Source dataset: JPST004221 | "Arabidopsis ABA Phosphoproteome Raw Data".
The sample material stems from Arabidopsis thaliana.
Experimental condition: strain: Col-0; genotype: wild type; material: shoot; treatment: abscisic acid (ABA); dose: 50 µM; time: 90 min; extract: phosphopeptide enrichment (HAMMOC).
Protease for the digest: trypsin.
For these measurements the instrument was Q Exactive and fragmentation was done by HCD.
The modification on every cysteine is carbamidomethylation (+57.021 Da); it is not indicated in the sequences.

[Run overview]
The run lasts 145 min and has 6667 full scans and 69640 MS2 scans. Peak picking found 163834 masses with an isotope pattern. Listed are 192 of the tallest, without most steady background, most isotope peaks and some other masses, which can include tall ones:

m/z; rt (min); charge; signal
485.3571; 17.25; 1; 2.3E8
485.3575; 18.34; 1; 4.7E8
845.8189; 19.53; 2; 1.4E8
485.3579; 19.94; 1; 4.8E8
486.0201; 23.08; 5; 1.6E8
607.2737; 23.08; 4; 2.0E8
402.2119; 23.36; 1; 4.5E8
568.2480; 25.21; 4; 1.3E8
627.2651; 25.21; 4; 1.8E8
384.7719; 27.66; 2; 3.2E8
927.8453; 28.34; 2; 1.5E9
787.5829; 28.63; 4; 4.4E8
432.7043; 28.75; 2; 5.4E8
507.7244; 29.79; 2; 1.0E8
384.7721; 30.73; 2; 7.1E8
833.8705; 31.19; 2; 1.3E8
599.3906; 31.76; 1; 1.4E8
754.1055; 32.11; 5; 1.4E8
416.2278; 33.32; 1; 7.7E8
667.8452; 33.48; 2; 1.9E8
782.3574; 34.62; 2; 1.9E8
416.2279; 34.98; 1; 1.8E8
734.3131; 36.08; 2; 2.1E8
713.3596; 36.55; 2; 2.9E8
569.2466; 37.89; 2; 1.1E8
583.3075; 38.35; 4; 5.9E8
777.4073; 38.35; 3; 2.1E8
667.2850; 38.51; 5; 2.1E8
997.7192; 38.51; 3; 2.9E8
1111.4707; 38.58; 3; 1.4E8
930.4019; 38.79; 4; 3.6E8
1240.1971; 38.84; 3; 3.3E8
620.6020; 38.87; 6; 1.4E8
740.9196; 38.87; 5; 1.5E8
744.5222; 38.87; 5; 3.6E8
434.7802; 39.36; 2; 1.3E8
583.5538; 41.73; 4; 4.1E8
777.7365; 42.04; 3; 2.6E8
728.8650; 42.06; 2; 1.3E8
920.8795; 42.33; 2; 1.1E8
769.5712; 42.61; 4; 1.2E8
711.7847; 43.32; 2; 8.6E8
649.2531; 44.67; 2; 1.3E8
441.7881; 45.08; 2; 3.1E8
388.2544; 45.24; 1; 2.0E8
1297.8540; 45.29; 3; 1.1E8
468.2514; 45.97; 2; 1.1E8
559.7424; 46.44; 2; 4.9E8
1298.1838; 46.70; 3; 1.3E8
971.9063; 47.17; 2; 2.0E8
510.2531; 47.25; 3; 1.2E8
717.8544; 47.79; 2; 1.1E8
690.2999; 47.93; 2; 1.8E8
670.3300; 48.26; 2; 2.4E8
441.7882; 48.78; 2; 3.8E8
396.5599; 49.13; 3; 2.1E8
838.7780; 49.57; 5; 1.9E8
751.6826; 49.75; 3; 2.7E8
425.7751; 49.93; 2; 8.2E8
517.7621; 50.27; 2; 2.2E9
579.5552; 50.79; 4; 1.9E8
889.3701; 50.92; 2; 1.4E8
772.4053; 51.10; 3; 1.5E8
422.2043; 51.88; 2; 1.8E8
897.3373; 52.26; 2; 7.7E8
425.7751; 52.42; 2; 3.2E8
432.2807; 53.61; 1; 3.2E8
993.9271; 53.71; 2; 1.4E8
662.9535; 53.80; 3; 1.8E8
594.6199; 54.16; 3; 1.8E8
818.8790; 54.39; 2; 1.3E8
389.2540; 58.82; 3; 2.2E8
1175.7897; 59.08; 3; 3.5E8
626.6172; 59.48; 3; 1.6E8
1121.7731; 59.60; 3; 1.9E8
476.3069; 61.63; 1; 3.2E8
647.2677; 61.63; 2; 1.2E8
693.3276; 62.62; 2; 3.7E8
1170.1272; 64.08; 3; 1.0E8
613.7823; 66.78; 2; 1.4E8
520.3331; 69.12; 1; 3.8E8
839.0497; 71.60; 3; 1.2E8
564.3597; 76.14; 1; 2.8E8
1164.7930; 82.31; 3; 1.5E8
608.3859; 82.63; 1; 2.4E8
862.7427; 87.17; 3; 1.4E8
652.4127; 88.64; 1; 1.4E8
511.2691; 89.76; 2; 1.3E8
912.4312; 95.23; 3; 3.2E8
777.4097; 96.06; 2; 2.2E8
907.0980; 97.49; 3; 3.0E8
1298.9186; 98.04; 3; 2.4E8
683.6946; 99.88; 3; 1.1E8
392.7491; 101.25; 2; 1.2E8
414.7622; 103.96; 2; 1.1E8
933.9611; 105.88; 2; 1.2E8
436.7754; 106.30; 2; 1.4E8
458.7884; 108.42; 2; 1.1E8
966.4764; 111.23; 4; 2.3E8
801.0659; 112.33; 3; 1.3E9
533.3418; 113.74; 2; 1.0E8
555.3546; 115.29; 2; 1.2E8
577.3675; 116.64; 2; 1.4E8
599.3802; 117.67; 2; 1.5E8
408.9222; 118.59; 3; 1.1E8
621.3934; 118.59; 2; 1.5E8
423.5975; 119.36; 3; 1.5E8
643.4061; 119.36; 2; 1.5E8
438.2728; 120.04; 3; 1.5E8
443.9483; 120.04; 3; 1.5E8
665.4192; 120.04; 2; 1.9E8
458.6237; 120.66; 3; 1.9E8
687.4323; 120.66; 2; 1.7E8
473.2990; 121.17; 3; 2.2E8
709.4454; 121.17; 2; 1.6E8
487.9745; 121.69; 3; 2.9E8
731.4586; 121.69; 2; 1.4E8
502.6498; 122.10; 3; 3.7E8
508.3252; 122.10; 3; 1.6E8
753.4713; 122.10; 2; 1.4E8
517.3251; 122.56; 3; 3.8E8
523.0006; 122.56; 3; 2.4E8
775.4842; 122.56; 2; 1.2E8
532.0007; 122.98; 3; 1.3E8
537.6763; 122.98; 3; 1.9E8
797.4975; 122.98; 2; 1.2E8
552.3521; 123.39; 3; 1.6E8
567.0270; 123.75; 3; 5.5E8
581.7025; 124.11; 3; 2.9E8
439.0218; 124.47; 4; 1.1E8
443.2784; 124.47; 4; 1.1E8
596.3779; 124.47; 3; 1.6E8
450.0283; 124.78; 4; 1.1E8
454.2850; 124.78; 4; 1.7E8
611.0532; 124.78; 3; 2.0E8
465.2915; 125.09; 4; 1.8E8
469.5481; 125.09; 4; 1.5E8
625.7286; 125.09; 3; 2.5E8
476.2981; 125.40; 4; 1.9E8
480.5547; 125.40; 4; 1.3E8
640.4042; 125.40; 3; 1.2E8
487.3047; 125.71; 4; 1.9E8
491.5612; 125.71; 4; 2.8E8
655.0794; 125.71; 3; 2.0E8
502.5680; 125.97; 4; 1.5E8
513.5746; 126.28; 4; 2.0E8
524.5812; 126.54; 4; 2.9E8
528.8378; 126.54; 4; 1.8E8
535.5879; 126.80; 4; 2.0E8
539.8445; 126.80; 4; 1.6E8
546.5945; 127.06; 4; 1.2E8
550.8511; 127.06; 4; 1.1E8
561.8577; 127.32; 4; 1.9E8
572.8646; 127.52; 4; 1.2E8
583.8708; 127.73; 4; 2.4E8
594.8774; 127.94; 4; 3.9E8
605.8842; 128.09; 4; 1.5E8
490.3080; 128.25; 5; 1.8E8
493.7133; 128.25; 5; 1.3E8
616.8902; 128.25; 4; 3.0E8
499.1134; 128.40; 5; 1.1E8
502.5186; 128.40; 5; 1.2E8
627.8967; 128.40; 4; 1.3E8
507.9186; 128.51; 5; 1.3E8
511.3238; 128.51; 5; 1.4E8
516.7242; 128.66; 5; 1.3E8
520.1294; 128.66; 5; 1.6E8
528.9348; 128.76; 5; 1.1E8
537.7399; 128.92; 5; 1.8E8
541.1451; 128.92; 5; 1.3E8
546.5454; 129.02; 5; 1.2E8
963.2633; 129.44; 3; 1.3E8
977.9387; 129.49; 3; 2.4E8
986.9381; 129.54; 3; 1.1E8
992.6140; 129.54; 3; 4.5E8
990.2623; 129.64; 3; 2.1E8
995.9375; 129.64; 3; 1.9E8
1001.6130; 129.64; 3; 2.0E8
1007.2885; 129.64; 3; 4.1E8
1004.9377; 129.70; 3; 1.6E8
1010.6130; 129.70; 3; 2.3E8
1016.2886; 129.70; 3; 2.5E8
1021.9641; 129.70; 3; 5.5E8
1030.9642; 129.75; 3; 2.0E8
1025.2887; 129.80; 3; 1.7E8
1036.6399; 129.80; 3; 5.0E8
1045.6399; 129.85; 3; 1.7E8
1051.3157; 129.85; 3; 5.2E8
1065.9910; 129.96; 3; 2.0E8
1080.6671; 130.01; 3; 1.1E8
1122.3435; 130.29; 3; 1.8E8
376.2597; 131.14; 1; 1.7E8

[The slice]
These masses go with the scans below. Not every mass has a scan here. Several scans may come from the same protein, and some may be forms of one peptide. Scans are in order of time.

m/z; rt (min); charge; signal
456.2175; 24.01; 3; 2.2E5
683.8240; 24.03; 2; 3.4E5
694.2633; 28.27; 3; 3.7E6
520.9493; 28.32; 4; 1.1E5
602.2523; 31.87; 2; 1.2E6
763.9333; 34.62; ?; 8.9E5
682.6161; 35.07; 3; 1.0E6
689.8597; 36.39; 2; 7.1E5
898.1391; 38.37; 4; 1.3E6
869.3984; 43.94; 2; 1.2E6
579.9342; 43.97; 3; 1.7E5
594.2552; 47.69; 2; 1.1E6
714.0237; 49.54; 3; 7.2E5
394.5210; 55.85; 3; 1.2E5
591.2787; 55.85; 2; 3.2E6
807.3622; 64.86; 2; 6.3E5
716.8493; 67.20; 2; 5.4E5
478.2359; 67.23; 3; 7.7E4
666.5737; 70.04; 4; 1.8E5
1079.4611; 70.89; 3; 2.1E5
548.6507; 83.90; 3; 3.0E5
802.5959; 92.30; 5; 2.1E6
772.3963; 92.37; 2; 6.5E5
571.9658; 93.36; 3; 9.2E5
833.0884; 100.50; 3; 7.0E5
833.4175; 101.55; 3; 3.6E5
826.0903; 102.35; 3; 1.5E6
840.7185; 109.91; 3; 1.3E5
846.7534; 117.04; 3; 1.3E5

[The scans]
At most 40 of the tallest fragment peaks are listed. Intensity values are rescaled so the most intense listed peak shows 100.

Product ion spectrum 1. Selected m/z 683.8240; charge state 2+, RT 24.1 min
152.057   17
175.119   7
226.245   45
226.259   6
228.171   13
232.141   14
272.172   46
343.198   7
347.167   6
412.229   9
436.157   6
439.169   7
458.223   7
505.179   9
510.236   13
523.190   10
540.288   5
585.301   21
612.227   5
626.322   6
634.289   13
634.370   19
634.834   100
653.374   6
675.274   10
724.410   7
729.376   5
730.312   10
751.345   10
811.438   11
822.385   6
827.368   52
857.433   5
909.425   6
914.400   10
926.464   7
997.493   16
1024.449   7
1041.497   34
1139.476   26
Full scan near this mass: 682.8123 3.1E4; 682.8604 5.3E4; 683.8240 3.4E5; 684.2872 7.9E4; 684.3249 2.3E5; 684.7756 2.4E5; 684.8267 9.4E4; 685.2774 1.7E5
Putative IDs:
  VKDDSALQAS(+79.97)PR (prob. 0.99)
From: Protein KINESIN LIGHT CHAIN-RELATED 2 (KLCR2, Q9LII8)
Identified fragments:
| m/z | ion |
|---|---|
| 175.119 | y1 |
| 272.172 | y2 |
| 439.169 | y3 |
| 751.345 | y6 |
| 822.385 | y7 |
| 909.425 | y8 |
| 1024.449 | y9 |
| 1139.476 | y10 |
| 634.289 | y11^2+ |
| 228.171 | b2 |
| 343.198 | b3 |
| 458.223 | b4 |
| 729.376 | b7 |
| 857.433 | b8 |
| 412.229 | y4-H3PO4 |
| 540.288 | y5-H3PO4 |
| 653.374 | y6-H3PO4 |
| 724.410 | y7-H3PO4 |
| 811.438 | y8-H3PO4 |
| 926.464 | y9-H3PO4 |
| 1041.497 | y10-H3PO4 |
| 585.301 | y11-H3PO4^2+ |
| 997.493 | b10-H3PO4 |
| 634.834 | prec-H3PO4^2+ |

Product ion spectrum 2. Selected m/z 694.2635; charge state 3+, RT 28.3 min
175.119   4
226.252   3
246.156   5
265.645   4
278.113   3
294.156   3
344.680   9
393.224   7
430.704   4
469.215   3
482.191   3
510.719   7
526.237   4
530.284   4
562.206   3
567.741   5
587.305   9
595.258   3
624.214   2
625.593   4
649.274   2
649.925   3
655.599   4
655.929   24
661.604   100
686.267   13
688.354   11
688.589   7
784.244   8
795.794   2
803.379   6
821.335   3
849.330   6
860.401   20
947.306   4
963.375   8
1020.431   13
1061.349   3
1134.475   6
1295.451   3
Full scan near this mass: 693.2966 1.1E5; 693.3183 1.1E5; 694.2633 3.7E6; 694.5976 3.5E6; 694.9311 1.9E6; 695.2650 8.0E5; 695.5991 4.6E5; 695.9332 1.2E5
Putative IDs:
  S(+79.97)RGGEGCYNCGDTGHFAR (prob. 0.99)
From: Cold shock protein 1 (CSP1, O65639)
Identified fragments:
| m/z | ion |
|---|---|
| 175.119 | y1 |
| 246.156 | y2 |
| 393.224 | y3 |
| 530.284 | y4 |
| 265.645 | y4^2+ |
| 587.305 | y5 |
| 294.156 | y5^2+ |
| 688.354 | y6 |
| 344.680 | y6^2+ |
| 803.379 | y7 |
| 860.401 | y8 |
| 430.704 | y8^2+ |
| 1020.431 | y9 |
| 510.719 | y9^2+ |
| 1134.475 | y10 |
| 567.741 | y10^2+ |
| 649.274 | y11^2+ |
| 624.214 | b6 |
| 784.244 | b7 |
| 947.306 | b8 |
| 1061.349 | b9 |
| 469.215 | b5-H3PO4 |
| 526.237 | b6-H3PO4 |
| 686.267 | b7-H3PO4 |
| 849.330 | b8-H3PO4 |
| 963.375 | b9-H3PO4 |
| 482.191 | b9-H3PO4^2+ |
| 562.206 | b10-H3PO4^2+ |
| 1295.451 | b12-H3PO4 |
| 795.794 | b15-H3PO4^2+ |
| 661.604 | prec-H3PO4^3+ |
| 688.589 | prec-NH3^3+ |
| 278.113 | int YN |

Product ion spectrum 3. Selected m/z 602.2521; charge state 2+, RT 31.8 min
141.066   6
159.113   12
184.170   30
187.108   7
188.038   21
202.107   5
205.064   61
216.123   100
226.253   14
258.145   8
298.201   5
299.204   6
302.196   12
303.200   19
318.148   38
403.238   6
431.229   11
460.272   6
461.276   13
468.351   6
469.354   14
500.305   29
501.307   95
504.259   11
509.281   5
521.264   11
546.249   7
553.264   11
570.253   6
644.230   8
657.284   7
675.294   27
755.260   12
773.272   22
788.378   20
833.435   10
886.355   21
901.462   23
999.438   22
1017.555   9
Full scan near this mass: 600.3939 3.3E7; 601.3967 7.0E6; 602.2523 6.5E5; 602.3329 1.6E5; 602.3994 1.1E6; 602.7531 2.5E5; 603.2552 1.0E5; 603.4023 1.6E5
Putative IDs:
  GM(+15.99)LIEDAGSS(+79.97)K (prob. 0.70)
  GM(+15.99)LIEDAGS(+79.97)SK (prob. 0.25)
Too few site-determining ions to place the modification firmly.
From: Protein NLP7 (NLP7, Q84TH9)
Identified fragments (best match):
| m/z | ion |
|---|---|
| 644.230 | y6 |
| 773.272 | y7 |
| 886.355 | y8 |
| 999.438 | y9 |
| 205.064 | b2 |
| 318.148 | b3 |
| 431.229 | b4 |
| 675.294 | b6 |
| 546.249 | y6-H3PO4 |
| 755.260 | y7-H2O |
| 788.378 | y8-H3PO4 |
| 901.462 | y9-H3PO4 |
| 141.066 | b2-CH4SO |
| 403.238 | a4 |
| 553.264 | prec-H3PO4^2+ |
| 570.253 | prec-CH4SO^2+ |

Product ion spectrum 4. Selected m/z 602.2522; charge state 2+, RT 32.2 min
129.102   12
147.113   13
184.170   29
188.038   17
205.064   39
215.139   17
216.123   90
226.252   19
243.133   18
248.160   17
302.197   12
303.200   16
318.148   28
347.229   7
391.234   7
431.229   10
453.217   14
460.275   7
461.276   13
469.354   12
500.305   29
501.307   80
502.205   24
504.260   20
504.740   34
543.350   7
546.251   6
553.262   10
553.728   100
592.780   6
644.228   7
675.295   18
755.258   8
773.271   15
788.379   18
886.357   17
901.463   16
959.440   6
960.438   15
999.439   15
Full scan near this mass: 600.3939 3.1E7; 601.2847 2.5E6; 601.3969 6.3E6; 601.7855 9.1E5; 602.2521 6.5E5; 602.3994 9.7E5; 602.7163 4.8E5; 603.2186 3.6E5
Putative IDs:
  GM(+15.99)LIEDAGSS(+79.97)K (prob. 0.55)
  GM(+15.99)LIEDAGS(+79.97)SK (prob. 0.40)
Too few site-determining ions to place the modification firmly.
From: Protein NLP7 (NLP7, Q84TH9)
Identified fragments (best match):
| m/z | ion |
|---|---|
| 147.113 | y1 |
| 644.228 | y6 |
| 773.271 | y7 |
| 886.357 | y8 |
| 999.439 | y9 |
| 205.064 | b2 |
| 318.148 | b3 |
| 431.229 | b4 |
| 675.295 | b6 |
| 129.102 | y1-H2O |
| 546.251 | y6-H3PO4 |
| 755.258 | y7-H2O |
| 788.379 | y8-H3PO4 |
| 901.463 | y9-H3PO4 |
| 553.262 | prec-H3PO4^2+ |

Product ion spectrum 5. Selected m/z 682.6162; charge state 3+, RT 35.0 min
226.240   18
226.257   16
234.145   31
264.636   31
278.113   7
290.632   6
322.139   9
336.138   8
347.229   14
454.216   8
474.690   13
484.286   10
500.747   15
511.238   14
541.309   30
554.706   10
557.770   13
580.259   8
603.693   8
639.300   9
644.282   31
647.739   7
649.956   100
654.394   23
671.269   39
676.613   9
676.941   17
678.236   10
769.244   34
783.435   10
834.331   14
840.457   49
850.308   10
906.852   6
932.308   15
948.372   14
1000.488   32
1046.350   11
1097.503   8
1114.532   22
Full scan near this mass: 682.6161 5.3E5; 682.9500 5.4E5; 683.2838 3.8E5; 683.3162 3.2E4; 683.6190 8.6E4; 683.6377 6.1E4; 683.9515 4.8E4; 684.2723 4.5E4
Putative IDs:
  RGGGGS(+79.97)GCYNCGELGHISK (prob. 0.99)
From: Cold shock protein 1 (CSP1, O65639)
Identified fragments:
| m/z | ion |
|---|---|
| 234.145 | y2 |
| 347.229 | y3 |
| 484.286 | y4 |
| 541.309 | y5 |
| 654.394 | y6 |
| 783.435 | y7 |
| 840.457 | y8 |
| 1000.488 | y9 |
| 500.747 | y9^2+ |
| 1114.532 | y10 |
| 557.770 | y10^2+ |
| 639.300 | y11^2+ |
| 769.244 | b8 |
| 932.308 | b9 |
| 1046.350 | b10 |
| 603.693 | b11^2+ |
| 850.308 | b16^2+ |
| 906.852 | b17^2+ |
| 1097.503 | y10-NH3 |
| 454.216 | b6-H3PO4 |
| 511.238 | b7-H3PO4 |
| 671.269 | b8-H3PO4 |
| 336.138 | b8-H3PO4^2+ |
| 834.331 | b9-H3PO4 |
| 948.372 | b10-H3PO4 |
| 474.690 | b10-H3PO4^2+ |
| 554.706 | b11-H3PO4^2+ |
| 647.739 | b13-H3PO4^2+ |
| 649.956 | prec-H3PO4^3+ |
| 676.613 | prec-H2O^3+ |
| 676.941 | prec-NH3^3+ |
| 278.113 | int YN |

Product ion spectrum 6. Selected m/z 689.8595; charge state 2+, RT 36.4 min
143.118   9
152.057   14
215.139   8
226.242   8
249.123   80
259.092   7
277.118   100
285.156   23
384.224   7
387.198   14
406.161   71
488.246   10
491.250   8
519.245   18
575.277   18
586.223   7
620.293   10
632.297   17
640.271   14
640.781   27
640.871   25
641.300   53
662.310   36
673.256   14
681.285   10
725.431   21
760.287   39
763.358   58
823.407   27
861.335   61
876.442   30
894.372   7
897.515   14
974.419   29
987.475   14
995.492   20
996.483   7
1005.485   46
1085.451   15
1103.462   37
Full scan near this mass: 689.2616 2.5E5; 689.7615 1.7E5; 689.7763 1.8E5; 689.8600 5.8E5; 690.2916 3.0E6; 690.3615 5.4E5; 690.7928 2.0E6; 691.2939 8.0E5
Putative IDs:
  AVNVTAPGGGS(+79.97)LKK (prob. 0.60)
From: Cold shock protein 1 (CSP1, O65639), if the peptide is right
Identified fragments:
| m/z | ion |
|---|---|
| 823.407 | y8 |
| 995.492 | y10 |
| 285.156 | b3 |
| 384.224 | b4 |
| 725.431 | y8-H3PO4 |
| 876.442 | y9-H2O |
| 897.515 | y10-H3PO4 |
| 143.118 | a2 |
| 640.871 | prec-H3PO4^2+ |

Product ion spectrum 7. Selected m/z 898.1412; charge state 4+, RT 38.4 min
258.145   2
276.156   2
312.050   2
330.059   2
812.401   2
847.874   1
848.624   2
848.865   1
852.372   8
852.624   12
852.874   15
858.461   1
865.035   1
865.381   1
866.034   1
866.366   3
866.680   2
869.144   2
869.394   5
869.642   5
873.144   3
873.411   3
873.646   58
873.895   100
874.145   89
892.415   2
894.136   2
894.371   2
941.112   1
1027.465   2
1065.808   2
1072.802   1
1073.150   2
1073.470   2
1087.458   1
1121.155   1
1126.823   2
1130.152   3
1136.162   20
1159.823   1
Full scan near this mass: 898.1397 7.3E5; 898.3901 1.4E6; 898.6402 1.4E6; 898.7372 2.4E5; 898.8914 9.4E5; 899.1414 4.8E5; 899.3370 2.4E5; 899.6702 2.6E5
Putative IDs: unassigned

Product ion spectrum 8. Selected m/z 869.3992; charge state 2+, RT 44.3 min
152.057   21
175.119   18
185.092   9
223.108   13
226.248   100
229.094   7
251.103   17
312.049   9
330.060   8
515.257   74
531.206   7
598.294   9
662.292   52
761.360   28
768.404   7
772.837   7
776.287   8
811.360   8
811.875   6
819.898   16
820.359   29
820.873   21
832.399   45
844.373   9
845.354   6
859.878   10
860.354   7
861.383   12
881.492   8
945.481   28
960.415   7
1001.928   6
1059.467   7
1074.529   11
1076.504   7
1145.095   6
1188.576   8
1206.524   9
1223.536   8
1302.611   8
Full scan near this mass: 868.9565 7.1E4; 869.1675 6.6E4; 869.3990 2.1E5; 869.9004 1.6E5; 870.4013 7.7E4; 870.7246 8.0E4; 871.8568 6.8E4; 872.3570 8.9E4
Putative IDs:
  SYANNNELAVM(+15.99)PQDR (prob. 0.99)
From: PsbP domain-containing protein 1, chloroplastic (PPD1, O23403)
Identified fragments:
| m/z | ion |
|---|---|
| 175.119 | y1 |
| 515.257 | y4 |
| 662.292 | y5 |
| 761.360 | y6 |
| 832.399 | y7 |
| 945.481 | y8 |
| 1074.529 | y9 |
| 1188.576 | y10 |
| 1302.611 | y11 |
| 251.103 | b2 |
| 1076.504 | b10 |
| 1223.536 | b11 |
| 598.294 | y5-CH4SO |
| 768.404 | y7-CH4SO |
| 776.287 | b7-NH3 |
| 1059.467 | b10-NH3 |
| 223.108 | a2 |
| 229.094 | int NN |

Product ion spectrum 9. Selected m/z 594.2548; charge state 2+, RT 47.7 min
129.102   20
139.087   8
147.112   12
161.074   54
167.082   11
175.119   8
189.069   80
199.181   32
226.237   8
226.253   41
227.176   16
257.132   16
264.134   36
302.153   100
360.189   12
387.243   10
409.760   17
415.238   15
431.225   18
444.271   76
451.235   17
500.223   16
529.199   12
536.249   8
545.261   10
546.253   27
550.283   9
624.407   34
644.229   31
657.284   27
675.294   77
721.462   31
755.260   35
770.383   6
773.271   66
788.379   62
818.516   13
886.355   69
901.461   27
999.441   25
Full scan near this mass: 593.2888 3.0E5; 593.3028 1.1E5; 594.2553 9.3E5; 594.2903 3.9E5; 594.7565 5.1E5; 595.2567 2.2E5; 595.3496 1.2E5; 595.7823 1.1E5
Putative IDs:
  GMLIEDAGSS(+79.97)K (prob. 0.65)
  GMLIEDAGS(+79.97)SK (prob. 0.35)
Too few site-determining ions to place the modification firmly.
From: Protein NLP7 (NLP7, Q84TH9)
Identified fragments (best match):
| m/z | ion |
|---|---|
| 147.112 | y1 |
| 529.199 | y5 |
| 644.229 | y6 |
| 773.271 | y7 |
| 886.355 | y8 |
| 999.441 | y9 |
| 500.223 | y9^2+ |
| 189.069 | b2 |
| 302.153 | b3 |
| 415.238 | b4 |
| 129.102 | y1-H2O |
| 360.189 | y4-H3PO4 |
| 431.225 | y5-H3PO4 |
| 546.253 | y6-H3PO4 |
| 675.294 | y7-H3PO4 |
| 755.260 | y7-H2O |
| 788.379 | y8-H3PO4 |
| 901.461 | y9-H3PO4 |
| 451.235 | y9-H3PO4^2+ |
| 161.074 | a2 |
| 387.243 | a4 |
| 545.261 | prec-H3PO4^2+ |
| 199.181 | int LI-CO |
| 227.176 | int LI |

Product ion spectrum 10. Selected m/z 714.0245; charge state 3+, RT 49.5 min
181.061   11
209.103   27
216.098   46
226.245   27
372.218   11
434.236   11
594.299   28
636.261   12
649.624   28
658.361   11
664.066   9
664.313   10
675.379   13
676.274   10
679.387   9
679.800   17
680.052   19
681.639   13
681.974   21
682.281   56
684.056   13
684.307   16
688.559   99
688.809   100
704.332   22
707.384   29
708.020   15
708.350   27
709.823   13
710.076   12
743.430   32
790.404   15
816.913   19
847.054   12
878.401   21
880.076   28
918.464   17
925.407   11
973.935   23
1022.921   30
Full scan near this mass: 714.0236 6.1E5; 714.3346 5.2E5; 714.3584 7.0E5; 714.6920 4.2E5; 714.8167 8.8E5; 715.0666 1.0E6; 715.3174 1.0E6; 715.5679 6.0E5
Putative IDs:
  DTYKTEQDKLQDQISTAR (prob. 0.90)
From: Magnesium-chelatase subunit ChlI-1, chloroplastic (CHLI1, P16127)
Identified fragments:
| m/z | ion |
|---|---|
| 434.236 | y4 |
| 675.379 | y6 |
| 790.404 | y7 |
| 918.464 | y8 |
| 816.913 | y14^2+ |
| 708.020 | prec-H2O^3+ |
| 708.350 | prec-NH3^3+ |

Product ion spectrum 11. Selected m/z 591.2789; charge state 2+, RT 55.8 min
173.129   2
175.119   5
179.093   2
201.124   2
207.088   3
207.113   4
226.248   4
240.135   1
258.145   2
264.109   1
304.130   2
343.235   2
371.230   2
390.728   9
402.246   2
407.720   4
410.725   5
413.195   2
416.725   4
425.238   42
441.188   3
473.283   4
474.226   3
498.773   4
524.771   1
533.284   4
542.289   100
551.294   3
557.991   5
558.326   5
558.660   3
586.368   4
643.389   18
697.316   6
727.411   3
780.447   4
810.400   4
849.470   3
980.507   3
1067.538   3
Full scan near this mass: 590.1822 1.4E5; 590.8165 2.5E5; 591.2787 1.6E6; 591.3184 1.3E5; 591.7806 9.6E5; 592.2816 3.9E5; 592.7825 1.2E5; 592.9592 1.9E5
Putative IDs:
  SFS(+79.97)HGLANLR (prob. 0.99)
From: Probable protein phosphatase 2C 23 (PLL4, Q9ZV25)
Identified fragments:
| m/z | ion |
|---|---|
| 175.119 | y1 |
| 402.246 | y3 |
| 473.283 | y4 |
| 586.368 | y5 |
| 643.389 | y6 |
| 780.447 | y7 |
| 390.728 | y7^2+ |
| 474.226 | y8^2+ |
| 849.470 | y8-H3PO4 |
| 425.238 | y8-H3PO4^2+ |
| 498.773 | y9-H3PO4^2+ |
| 304.130 | b3-H3PO4 |
| 441.188 | b4-H3PO4 |
| 207.113 | a2 |
| 542.289 | prec-H3PO4^2+ |

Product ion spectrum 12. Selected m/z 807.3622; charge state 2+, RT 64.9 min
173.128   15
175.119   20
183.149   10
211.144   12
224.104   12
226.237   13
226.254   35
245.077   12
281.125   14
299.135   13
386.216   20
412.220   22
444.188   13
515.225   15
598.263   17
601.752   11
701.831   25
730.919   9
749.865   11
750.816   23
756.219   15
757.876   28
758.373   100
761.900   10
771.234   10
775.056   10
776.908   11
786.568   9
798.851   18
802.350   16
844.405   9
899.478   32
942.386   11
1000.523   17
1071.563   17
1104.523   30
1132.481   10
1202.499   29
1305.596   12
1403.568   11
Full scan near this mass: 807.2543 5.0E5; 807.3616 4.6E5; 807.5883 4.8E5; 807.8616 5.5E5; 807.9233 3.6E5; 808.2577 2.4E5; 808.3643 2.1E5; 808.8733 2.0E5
Putative IDs:
  IPSNPYFNGAS(+79.97)PNR (prob. 0.90)
From: RNA-binding (RRM/RBD/RNP motifs) family protein (MTE17.27, A0A1P8BF26)
Identified fragments:
| m/z | ion |
|---|---|
| 175.119 | y1 |
| 386.216 | y3 |
| 942.386 | y8 |
| 1202.499 | y10 |
| 601.752 | y10^2+ |
| 1403.568 | y12 |
| 750.816 | y13^2+ |
| 211.144 | b2 |
| 412.220 | b4 |
| 844.405 | y8-H3PO4 |
| 1104.523 | y10-H3PO4 |
| 1305.596 | y12-H3PO4 |
| 701.831 | y13-H3PO4^2+ |
| 183.149 | a2 |
| 758.373 | prec-H3PO4^2+ |
| 798.851 | prec-NH3^2+ |
| 281.125 | int PSN-H2O |
| 299.135 | int PSN |

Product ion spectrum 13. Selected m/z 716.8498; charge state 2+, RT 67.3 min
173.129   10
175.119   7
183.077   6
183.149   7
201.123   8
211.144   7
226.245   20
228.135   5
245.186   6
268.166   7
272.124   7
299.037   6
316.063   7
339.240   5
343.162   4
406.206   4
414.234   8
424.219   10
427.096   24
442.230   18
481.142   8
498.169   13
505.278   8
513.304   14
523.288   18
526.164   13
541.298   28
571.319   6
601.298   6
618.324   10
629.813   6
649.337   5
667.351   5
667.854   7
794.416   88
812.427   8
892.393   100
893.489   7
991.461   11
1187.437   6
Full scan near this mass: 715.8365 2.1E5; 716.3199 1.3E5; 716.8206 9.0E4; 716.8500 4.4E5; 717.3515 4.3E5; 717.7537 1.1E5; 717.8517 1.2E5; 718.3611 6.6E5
Putative IDs:
  SSGPIVPGS(+79.97)GPLER (prob. 0.90)
From: Probable protein phosphatase 2C 23 (PLL4, Q9ZV25)
Identified fragments:
| m/z | ion |
|---|---|
| 175.119 | y1 |
| 571.319 | y5 |
| 892.393 | y8 |
| 991.461 | y9 |
| 601.298 | y11^2+ |
| 629.813 | y12^2+ |
| 442.230 | b5 |
| 541.298 | b6 |
| 794.416 | y8-H3PO4 |
| 893.489 | y9-H3PO4 |
| 424.219 | b5-H2O |
| 523.288 | b6-H2O |
| 414.234 | a5 |
| 513.304 | a6 |
| 667.854 | prec-H3PO4^2+ |
| 183.149 | int PI-CO |
| 211.144 | int PI |
| 268.166 | int GPI |

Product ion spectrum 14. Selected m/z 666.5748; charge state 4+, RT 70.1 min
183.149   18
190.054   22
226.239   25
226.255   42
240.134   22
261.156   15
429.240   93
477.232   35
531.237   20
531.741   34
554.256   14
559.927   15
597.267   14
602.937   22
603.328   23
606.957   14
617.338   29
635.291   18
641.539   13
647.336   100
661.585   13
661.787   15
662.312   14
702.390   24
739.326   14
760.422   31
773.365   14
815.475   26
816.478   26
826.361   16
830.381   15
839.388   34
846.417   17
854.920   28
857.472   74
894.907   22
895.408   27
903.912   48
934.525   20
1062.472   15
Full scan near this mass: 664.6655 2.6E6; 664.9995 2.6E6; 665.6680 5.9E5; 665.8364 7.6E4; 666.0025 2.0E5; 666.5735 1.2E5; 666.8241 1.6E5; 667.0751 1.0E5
Putative IDs:
  EKPKVS(+79.97)GSEHGFSLNEPLGISENK (prob. 0.35)
  EKPKVSGSEHGFS(+79.97)LNEPLGISENK (prob. 0.25)
  EKPKVSGS(+79.97)EHGFSLNEPLGISENK (prob. 0.25)
Too few site-determining ions to place the modification firmly.
From: E3 ubiquitin-protein ligase UPL2 (UPL2, Q8H0T4) (or a close relative)
Identified fragments (best match):
| m/z | ion |
|---|---|
| 261.156 | y2 |
| 477.232 | y4 |
| 647.336 | y6 |
| 760.422 | y7 |
| 857.472 | y8 |
| 429.240 | y8^2+ |
| 839.388 | b15^2+ |
| 559.927 | b15^3+ |
| 903.912 | b16^2+ |
| 602.937 | b16^3+ |
| 635.291 | b17^3+ |
| 240.134 | b2-H2O |
| 773.365 | b14-H2O^2+ |
| 830.381 | b15-H2O^2+ |
| 854.920 | b16-H3PO4^2+ |
| 894.907 | b16-H2O^2+ |
| 662.312 | prec-NH3^4+ |
| 895.408 | b16-H2O^2+ iso1 |

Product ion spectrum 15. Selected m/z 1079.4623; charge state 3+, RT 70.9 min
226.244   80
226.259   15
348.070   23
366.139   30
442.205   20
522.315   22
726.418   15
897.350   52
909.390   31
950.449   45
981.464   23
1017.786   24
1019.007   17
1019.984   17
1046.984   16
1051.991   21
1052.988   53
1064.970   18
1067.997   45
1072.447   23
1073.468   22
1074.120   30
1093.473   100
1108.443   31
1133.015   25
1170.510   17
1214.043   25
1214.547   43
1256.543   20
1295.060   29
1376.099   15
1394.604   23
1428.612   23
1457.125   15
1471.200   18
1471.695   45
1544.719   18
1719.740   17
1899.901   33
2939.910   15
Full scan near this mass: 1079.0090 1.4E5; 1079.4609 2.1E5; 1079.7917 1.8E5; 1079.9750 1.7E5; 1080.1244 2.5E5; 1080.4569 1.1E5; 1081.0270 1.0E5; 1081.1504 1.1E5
Putative IDs:
  DRTS(+79.97)PPYPNPNAQYQGNYPSPYQDCAR (prob. 0.45)
  DRTSPPY(+79.97)PNPNAQYQGNYPSPYQDCAR (prob. 0.10)
Too few site-determining ions to place the modification firmly.
From: Probable E3 ubiquitin-protein ligase LUL2 (LUL2, Q9LFH6), if the peptide is right
Identified fragments (best match):
| m/z | ion |
|---|---|
| 909.390 | y7 |
| 1093.473 | y9 |
| 1256.543 | y10 |
| 1064.970 | y18^2+ |
| 1170.510 | y20^2+ |
| 897.350 | b7 |
| 1108.443 | b9 |
| 1072.447 | b18^2+ |
| 442.205 | b4-H3PO4 |

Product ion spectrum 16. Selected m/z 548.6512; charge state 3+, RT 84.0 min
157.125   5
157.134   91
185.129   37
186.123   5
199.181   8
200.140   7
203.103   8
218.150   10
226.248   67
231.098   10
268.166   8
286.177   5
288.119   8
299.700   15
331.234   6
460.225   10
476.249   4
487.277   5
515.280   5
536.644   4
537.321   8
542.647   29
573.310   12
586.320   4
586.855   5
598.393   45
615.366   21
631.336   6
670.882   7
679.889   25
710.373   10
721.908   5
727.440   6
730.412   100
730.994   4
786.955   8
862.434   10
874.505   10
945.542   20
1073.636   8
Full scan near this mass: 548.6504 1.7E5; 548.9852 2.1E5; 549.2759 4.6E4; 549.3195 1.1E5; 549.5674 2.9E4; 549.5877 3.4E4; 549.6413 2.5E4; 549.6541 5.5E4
Putative IDs:
  ALTEGVKAFEPGLLAK (prob. 0.99)
From: Magnesium-chelatase subunit ChlI-1, chloroplastic (CHLI1, P16127) (or a close relative)
Identified fragments:
| m/z | ion |
|---|---|
| 218.150 | y2 |
| 331.234 | y3 |
| 598.393 | y6 |
| 299.700 | y6^2+ |
| 727.440 | y7 |
| 874.505 | y8 |
| 945.542 | y9 |
| 1073.636 | y10 |
| 537.321 | y10^2+ |
| 586.855 | y11^2+ |
| 615.366 | y12^2+ |
| 679.889 | y13^2+ |
| 730.412 | y14^2+ |
| 487.277 | y14^3+ |
| 786.955 | y15^2+ |
| 185.129 | b2 |
| 286.177 | b3 |
| 200.140 | y2-H2O |
| 670.882 | y13-H2O^2+ |
| 268.166 | b3-H2O |
| 157.134 | a2 |
| 542.647 | prec-H2O^3+ |
| 203.103 | int TE-CO |
| 231.098 | int TE |
| 288.119 | int TEG |
| 476.249 | int KAFE |

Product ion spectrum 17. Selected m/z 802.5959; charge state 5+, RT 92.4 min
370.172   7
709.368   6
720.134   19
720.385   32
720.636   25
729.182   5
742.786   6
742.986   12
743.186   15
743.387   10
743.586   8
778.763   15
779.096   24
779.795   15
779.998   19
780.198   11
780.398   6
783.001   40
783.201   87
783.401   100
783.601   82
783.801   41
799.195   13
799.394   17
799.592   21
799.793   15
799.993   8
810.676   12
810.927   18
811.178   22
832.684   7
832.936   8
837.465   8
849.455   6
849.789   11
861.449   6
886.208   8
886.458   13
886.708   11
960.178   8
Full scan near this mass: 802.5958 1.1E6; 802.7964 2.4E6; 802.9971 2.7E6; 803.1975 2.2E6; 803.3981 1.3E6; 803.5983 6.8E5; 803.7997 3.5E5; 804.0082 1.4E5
Putative IDs: none found

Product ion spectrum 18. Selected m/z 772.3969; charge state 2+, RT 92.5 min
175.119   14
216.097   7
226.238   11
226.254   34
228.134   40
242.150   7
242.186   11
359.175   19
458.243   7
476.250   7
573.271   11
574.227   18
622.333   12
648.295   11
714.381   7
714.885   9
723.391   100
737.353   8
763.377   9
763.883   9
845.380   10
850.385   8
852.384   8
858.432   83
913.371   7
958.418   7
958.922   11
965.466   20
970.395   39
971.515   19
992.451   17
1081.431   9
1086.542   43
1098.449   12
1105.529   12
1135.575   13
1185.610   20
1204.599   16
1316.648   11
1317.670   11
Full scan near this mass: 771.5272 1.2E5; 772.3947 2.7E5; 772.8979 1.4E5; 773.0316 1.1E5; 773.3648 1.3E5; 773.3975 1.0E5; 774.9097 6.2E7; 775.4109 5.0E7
Putative IDs:
  INMVDLPLGATEDR (prob. 0.99)
From: Magnesium-chelatase subunit ChlI-1, chloroplastic (CHLI1, P16127) (or a close relative)
Identified fragments:
| m/z | ion |
|---|---|
| 175.119 | y1 |
| 648.295 | y6 |
| 858.432 | y8 |
| 971.515 | y9 |
| 1086.542 | y10 |
| 1185.610 | y11 |
| 1316.648 | y12 |
| 228.134 | b2 |
| 359.175 | b3 |
| 458.243 | b4 |
| 573.271 | b5 |
| 763.883 | prec-NH3^2+ |
| 242.150 | int LGA |

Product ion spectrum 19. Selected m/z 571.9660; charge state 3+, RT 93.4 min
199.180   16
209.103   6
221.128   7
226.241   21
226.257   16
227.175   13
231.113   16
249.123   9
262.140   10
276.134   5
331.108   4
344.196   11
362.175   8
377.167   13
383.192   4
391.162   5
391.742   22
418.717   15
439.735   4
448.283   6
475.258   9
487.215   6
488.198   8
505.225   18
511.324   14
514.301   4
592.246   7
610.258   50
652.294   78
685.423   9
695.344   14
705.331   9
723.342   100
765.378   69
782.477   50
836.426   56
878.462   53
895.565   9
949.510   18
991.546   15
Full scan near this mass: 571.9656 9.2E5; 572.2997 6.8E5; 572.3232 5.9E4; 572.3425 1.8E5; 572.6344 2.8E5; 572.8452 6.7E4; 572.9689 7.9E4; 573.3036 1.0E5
Putative IDs:
  AHTDAGGIILLFQDDK (prob. 0.90)
  AHTDAGGLILLFQDDK (prob. 0.05)
These differ only by I and L, which have the same mass.
From: 1-aminocyclopropane-1-carboxylate oxidase 2 (ACO2, Q41931) (or a close relative)
Identified fragments (best match):
| m/z | ion |
|---|---|
| 262.140 | y2 |
| 377.167 | y3 |
| 505.225 | y4 |
| 652.294 | y5 |
| 765.378 | y6 |
| 383.192 | y6^2+ |
| 878.462 | y7 |
| 439.735 | y7^2+ |
| 991.546 | y8 |
| 209.103 | b2 |
| 610.258 | b7 |
| 723.342 | b8 |
| 362.175 | b8^2+ |
| 836.426 | b9 |
| 418.717 | b9^2+ |
| 949.510 | b10 |
| 475.258 | b10^2+ |
| 487.215 | y4-H2O |
| 488.198 | y4-NH3 |
| 592.246 | b7-H2O |
| 705.331 | b8-H2O |
| 695.344 | a8 |
| 199.180 | int II-CO |
| 227.175 | int II |
| 276.134 | int FQ |
| 391.162 | int FQD |

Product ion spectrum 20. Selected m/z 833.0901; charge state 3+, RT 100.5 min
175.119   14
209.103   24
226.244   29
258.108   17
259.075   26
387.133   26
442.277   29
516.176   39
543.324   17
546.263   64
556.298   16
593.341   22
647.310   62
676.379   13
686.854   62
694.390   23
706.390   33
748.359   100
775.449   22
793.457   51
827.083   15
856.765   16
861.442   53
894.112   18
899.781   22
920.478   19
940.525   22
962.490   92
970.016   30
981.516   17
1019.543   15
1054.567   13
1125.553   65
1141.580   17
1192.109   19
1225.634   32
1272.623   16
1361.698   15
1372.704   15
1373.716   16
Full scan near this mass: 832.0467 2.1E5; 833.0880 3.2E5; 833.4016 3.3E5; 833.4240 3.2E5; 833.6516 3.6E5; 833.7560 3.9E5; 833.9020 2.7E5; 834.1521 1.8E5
Putative IDs:
  HALGTITVFNGNFYTLTTGANER (prob. 0.99)
From: PsbP-like protein 1, chloroplastic (PPL1, P82538)
Identified fragments:
| m/z | ion |
|---|---|
| 175.119 | y1 |
| 546.263 | y5 |
| 647.310 | y6 |
| 748.359 | y7 |
| 861.442 | y8 |
| 962.490 | y9 |
| 1125.553 | y10 |
| 1272.623 | y11 |
| 209.103 | b2 |
| 593.341 | b6 |
| 694.390 | b7 |
| 793.457 | b8 |
| 940.525 | b9 |
| 1054.567 | b10 |
| 556.298 | b11^2+ |
| 1225.634 | b12 |
| 1372.704 | b13 |
| 686.854 | b13^2+ |
| 676.379 | b7-H2O |
| 775.449 | b8-H2O |
| 827.083 | prec-H2O^3+ |
| 1373.716 | b13 iso1 |
Likely interfering peptide: EM(+15.99)QEVEGQTDEVVLDHLHATAFQYTPLGR (4+), giving y4 442.277, y5 543.324, y6 706.390, y8 981.516, y12 1361.698

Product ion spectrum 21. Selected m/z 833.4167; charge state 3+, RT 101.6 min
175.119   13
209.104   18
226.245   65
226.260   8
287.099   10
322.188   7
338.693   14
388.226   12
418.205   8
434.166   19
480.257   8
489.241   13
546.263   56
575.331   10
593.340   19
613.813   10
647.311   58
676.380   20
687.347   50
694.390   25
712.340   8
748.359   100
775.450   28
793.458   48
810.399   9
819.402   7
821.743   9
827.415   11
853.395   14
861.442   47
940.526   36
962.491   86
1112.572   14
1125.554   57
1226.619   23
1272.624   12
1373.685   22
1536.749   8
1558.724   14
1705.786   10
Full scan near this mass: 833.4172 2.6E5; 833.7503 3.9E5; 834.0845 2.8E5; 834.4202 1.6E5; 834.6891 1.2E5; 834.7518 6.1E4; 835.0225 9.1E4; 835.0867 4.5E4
Relative to scan 20, the neutral mass is about 0.98 Da heavier. Recurring here: scan 20's y1, y5, y6, y7, y8, y9, y10 and y11. Shifted by that mass, divided by the ion's charge: that scan's b12 to 1226.619, b13 to 1373.685, b13^2+ to 687.347.
Putative IDs:
  HALGTITVFN(+0.98)GNFYTLTTGANER (prob. 0.95)
From: PsbP-like protein 1, chloroplastic (PPL1, P82538)
Identified fragments:
| m/z | ion |
|---|---|
| 175.119 | y1 |
| 418.205 | y3 |
| 489.241 | y4 |
| 546.263 | y5 |
| 647.311 | y6 |
| 748.359 | y7 |
| 861.442 | y8 |
| 962.491 | y9 |
| 1125.554 | y10 |
| 1272.624 | y11 |
| 1558.724 | y14 |
| 1705.786 | y15 |
| 853.395 | y15^2+ |
| 209.104 | b2 |
| 322.188 | b3 |
| 480.257 | b5 |
| 593.340 | b6 |
| 694.390 | b7 |
| 793.458 | b8 |
| 940.526 | b9 |
| 1112.572 | b11 |
| 1226.619 | b12 |
| 613.813 | b12^2+ |
| 1373.685 | b13 |
| 687.347 | b13^2+ |
| 1536.749 | b14 |
| 819.402 | b15^2+ |
| 575.331 | b6-H2O |
| 676.380 | b7-H2O |
| 338.693 | b7-H2O^2+ |
| 775.450 | b8-H2O |
| 388.226 | b8-H2O^2+ |
| 810.399 | b15-H2O^2+ |
| 827.415 | prec-H2O^3+ |
| 287.099 | int N(+0.98)GN |
| 434.166 | int FN(+0.98)GN |

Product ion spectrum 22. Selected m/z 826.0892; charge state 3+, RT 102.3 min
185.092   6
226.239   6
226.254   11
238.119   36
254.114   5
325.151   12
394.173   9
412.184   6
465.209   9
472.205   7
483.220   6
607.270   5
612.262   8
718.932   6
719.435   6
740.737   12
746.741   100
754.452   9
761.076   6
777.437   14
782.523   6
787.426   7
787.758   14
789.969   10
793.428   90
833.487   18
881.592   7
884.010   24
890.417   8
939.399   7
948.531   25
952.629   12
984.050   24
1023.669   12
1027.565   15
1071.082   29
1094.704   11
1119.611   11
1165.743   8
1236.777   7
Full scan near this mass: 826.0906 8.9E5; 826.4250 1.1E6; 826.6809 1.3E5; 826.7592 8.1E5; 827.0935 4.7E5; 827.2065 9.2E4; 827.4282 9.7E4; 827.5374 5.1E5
Putative IDs:
  S(+79.97)APSSAETSAAAEAAAAAVIRPVVAK (prob. 0.98)
From: Myosin-14 (XI-H, F4JM19)
Identified fragments:
| m/z | ion |
|---|---|
| 782.523 | y7 |
| 881.592 | y8 |
| 952.629 | y9 |
| 1023.669 | y10 |
| 1094.704 | y11 |
| 1165.743 | y12 |
| 1236.777 | y13 |
| 718.932 | y15^2+ |
| 754.452 | y16^2+ |
| 789.969 | y17^2+ |
| 833.487 | y18^2+ |
| 884.010 | y19^2+ |
| 948.531 | y20^2+ |
| 984.050 | y21^2+ |
| 1027.565 | y22^2+ |
| 1071.082 | y23^2+ |
| 1119.611 | y24^2+ |
| 746.741 | y24^3+ |
| 238.119 | b3-H3PO4 |
| 325.151 | b4-H3PO4 |
| 412.184 | b5-H3PO4 |
| 483.220 | b6-H3PO4 |
| 612.262 | b7-H3PO4 |
| 793.428 | prec-H3PO4^3+ |
| 185.092 | int PS |
| 472.205 | int PSSAE |
| 719.435 | y15^2+ iso1 |

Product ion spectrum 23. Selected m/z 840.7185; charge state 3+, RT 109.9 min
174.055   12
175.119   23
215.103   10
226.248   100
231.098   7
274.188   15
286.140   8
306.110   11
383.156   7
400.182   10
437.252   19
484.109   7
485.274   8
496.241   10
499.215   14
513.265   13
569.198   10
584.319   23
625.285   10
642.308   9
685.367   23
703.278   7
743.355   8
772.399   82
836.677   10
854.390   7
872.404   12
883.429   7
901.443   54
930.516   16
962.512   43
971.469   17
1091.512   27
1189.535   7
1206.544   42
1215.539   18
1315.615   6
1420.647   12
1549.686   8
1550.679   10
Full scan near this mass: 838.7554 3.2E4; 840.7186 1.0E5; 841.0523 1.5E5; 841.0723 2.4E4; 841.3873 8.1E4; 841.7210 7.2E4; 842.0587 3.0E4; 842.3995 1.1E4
Putative IDs:
  GLDNLETEVEDVDW(+3.99)ESTFYVR (prob. 0.90)
From: 1-aminocyclopropane-1-carboxylate oxidase 2 (ACO2, Q41931)
Identified fragments:
| m/z | ion |
|---|---|
| 175.119 | y1 |
| 274.188 | y2 |
| 437.252 | y3 |
| 584.319 | y4 |
| 685.367 | y5 |
| 772.399 | y6 |
| 901.443 | y7 |
| 1091.512 | y8 |
| 1206.544 | y9 |
| 1420.647 | y11 |
| 1549.686 | y12 |
| 286.140 | b3 |
| 400.182 | b4 |
| 513.265 | b5 |
| 642.308 | b6 |
| 743.355 | b7 |
| 872.404 | b8 |
| 971.469 | b9 |
| 1215.539 | b11 |
| 883.429 | y7-H2O |
| 383.156 | b4-NH3 |
| 496.241 | b5-NH3 |
| 625.285 | b6-NH3 |
| 854.390 | b8-H2O |
| 485.274 | a5 |
| 215.103 | int DV |
| 231.098 | int ET |
| 306.110 | int DW(+3.99) |
| 1550.679 | y12 iso1 |

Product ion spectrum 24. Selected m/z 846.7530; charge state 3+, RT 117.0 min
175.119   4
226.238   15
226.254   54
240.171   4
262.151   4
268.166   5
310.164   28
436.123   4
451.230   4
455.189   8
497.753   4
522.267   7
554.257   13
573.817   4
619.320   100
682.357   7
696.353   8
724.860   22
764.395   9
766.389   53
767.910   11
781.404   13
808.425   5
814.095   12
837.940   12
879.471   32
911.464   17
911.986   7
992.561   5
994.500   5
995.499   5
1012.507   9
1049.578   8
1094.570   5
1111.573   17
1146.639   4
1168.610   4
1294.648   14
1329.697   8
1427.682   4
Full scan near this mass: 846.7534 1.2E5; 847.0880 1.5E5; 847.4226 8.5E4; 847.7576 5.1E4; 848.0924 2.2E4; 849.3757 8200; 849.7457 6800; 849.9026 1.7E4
Putative IDs:
  VPNQDPLFTVGGS(+79.97)PGLLFPPYSR (prob. 0.99)
From: Protein NLP7 (NLP7, Q84TH9)
Identified fragments:
| m/z | ion |
|---|---|
| 175.119 | y1 |
| 262.151 | y2 |
| 522.267 | y4 |
| 619.320 | y5 |
| 310.164 | y5^2+ |
| 766.389 | y6 |
| 879.471 | y7 |
| 992.561 | y8 |
| 1049.578 | y9 |
| 1146.639 | y10 |
| 573.817 | y10^2+ |
| 1427.682 | y13 |
| 554.257 | b5 |
| 764.395 | b7 |
| 911.464 | b8 |
| 1012.507 | b9 |
| 1111.573 | b10 |
| 1168.610 | b11 |
| 1329.697 | y13-H3PO4 |
| 994.500 | b9-H2O |
| 1294.648 | b13-H3PO4 |
| 814.095 | prec-H3PO4^3+ |
| 268.166 | int PGL |
| 455.189 | int PNQD |
| 995.499 | b9-H2O iso1 |

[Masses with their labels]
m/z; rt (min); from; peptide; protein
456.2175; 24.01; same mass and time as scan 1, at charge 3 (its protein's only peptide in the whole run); VKDDSALQAS(+79.97)PR; KLCR2 (rests on one peptide)
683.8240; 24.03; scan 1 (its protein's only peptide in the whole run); VKDDSALQAS(+79.97)PR; KLCR2 (rests on one peptide)
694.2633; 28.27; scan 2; S(+79.97)RGGEGCYNCGDTGHFAR; CSP1
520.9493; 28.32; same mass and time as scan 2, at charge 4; S(+79.97)RGGEGCYNCGDTGHFAR; CSP1
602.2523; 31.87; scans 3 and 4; GM(+15.99)LIEDAGSS(+79.97)K (site uncertain); NLP7
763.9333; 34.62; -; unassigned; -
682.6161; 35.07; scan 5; RGGGGS(+79.97)GCYNCGELGHISK; CSP1
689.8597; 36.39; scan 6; AVNVTAPGGGS(+79.97)LKK (uncertain); CSP1, if the peptide is right
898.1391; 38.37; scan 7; unassigned; -
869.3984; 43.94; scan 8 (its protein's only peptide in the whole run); SYANNNELAVM(+15.99)PQDR; PPD1 (rests on one peptide)
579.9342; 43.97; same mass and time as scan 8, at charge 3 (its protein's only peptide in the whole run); SYANNNELAVM(+15.99)PQDR; PPD1 (rests on one peptide)
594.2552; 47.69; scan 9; GMLIEDAGSS(+79.97)K (site uncertain); NLP7
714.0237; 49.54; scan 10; DTYKTEQDKLQDQISTAR; CHLI1
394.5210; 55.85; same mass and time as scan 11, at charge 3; SFS(+79.97)HGLANLR; PLL4
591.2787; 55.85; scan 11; SFS(+79.97)HGLANLR; PLL4
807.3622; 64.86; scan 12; IPSNPYFNGAS(+79.97)PNR; MTE17.27
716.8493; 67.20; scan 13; SSGPIVPGS(+79.97)GPLER; PLL4
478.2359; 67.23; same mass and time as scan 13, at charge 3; SSGPIVPGS(+79.97)GPLER; PLL4
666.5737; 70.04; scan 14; EKPKVS(+79.97)GSEHGFSLNEPLGISENK (site uncertain); UPL2 (or a close relative)
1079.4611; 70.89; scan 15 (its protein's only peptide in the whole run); DRTS(+79.97)PPYPNPNAQYQGNYPSPYQDCAR (only a guess); LUL2, if the peptide is right (rests on one peptide)
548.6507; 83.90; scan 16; ALTEGVKAFEPGLLAK; CHLI1 (or a close relative)
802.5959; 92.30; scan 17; unassigned; -
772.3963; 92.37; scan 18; INMVDLPLGATEDR; CHLI1 (or a close relative)
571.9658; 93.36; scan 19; AHTDAGGIILLFQDDK; ACO2 (or a close relative)
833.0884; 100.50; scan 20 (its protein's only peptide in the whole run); HALGTITVFNGNFYTLTTGANER; PPL1 (rests on one peptide)
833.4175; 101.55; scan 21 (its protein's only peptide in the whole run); HALGTITVFN(+0.98)GNFYTLTTGANER; PPL1 (rests on one peptide)
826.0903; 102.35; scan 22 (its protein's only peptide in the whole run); S(+79.97)APSSAETSAAAEAAAAAVIRPVVAK; XI-H (rests on one peptide)
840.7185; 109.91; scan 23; GLDNLETEVEDVDW(+3.99)ESTFYVR; ACO2
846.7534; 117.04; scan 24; VPNQDPLFTVGGS(+79.97)PGLLFPPYSR; NLP7

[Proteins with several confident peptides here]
- Scans 2 and 5: 2 peptides of Cold shock protein 1 (CSP1, O65639). These scans cover residues 95-113 and 128-145 of its 299 residues. Scan 6 may belong here too.
- Scans 3, 4, 9 and 24: 2 peptides of Protein NLP7 (NLP7, Q84TH9). These scans cover residues 753-775 and 799-809 of its 959 residues.
- Scans 10, 16 and 18: 3 peptides of Magnesium-chelatase subunit ChlI-1, chloroplastic (CHLI1, P16127). These scans cover residues 178-191, 201-216 and 317-334 of its 424 residues. 2 of the peptides could also come from a close relative.
- Scans 11 and 13: 2 peptides of Probable protein phosphatase 2C 23 (PLL4, Q9ZV25). These scans cover residues 114-127 and 162-171 of its 654 residues.
- Scans 19 and 23: 2 peptides of 1-aminocyclopropane-1-carboxylate oxidase 2 (ACO2, Q41931). These scans cover residues 76-96 and 179-194 of its 320 residues. 1 of the peptides could also come from a close relative.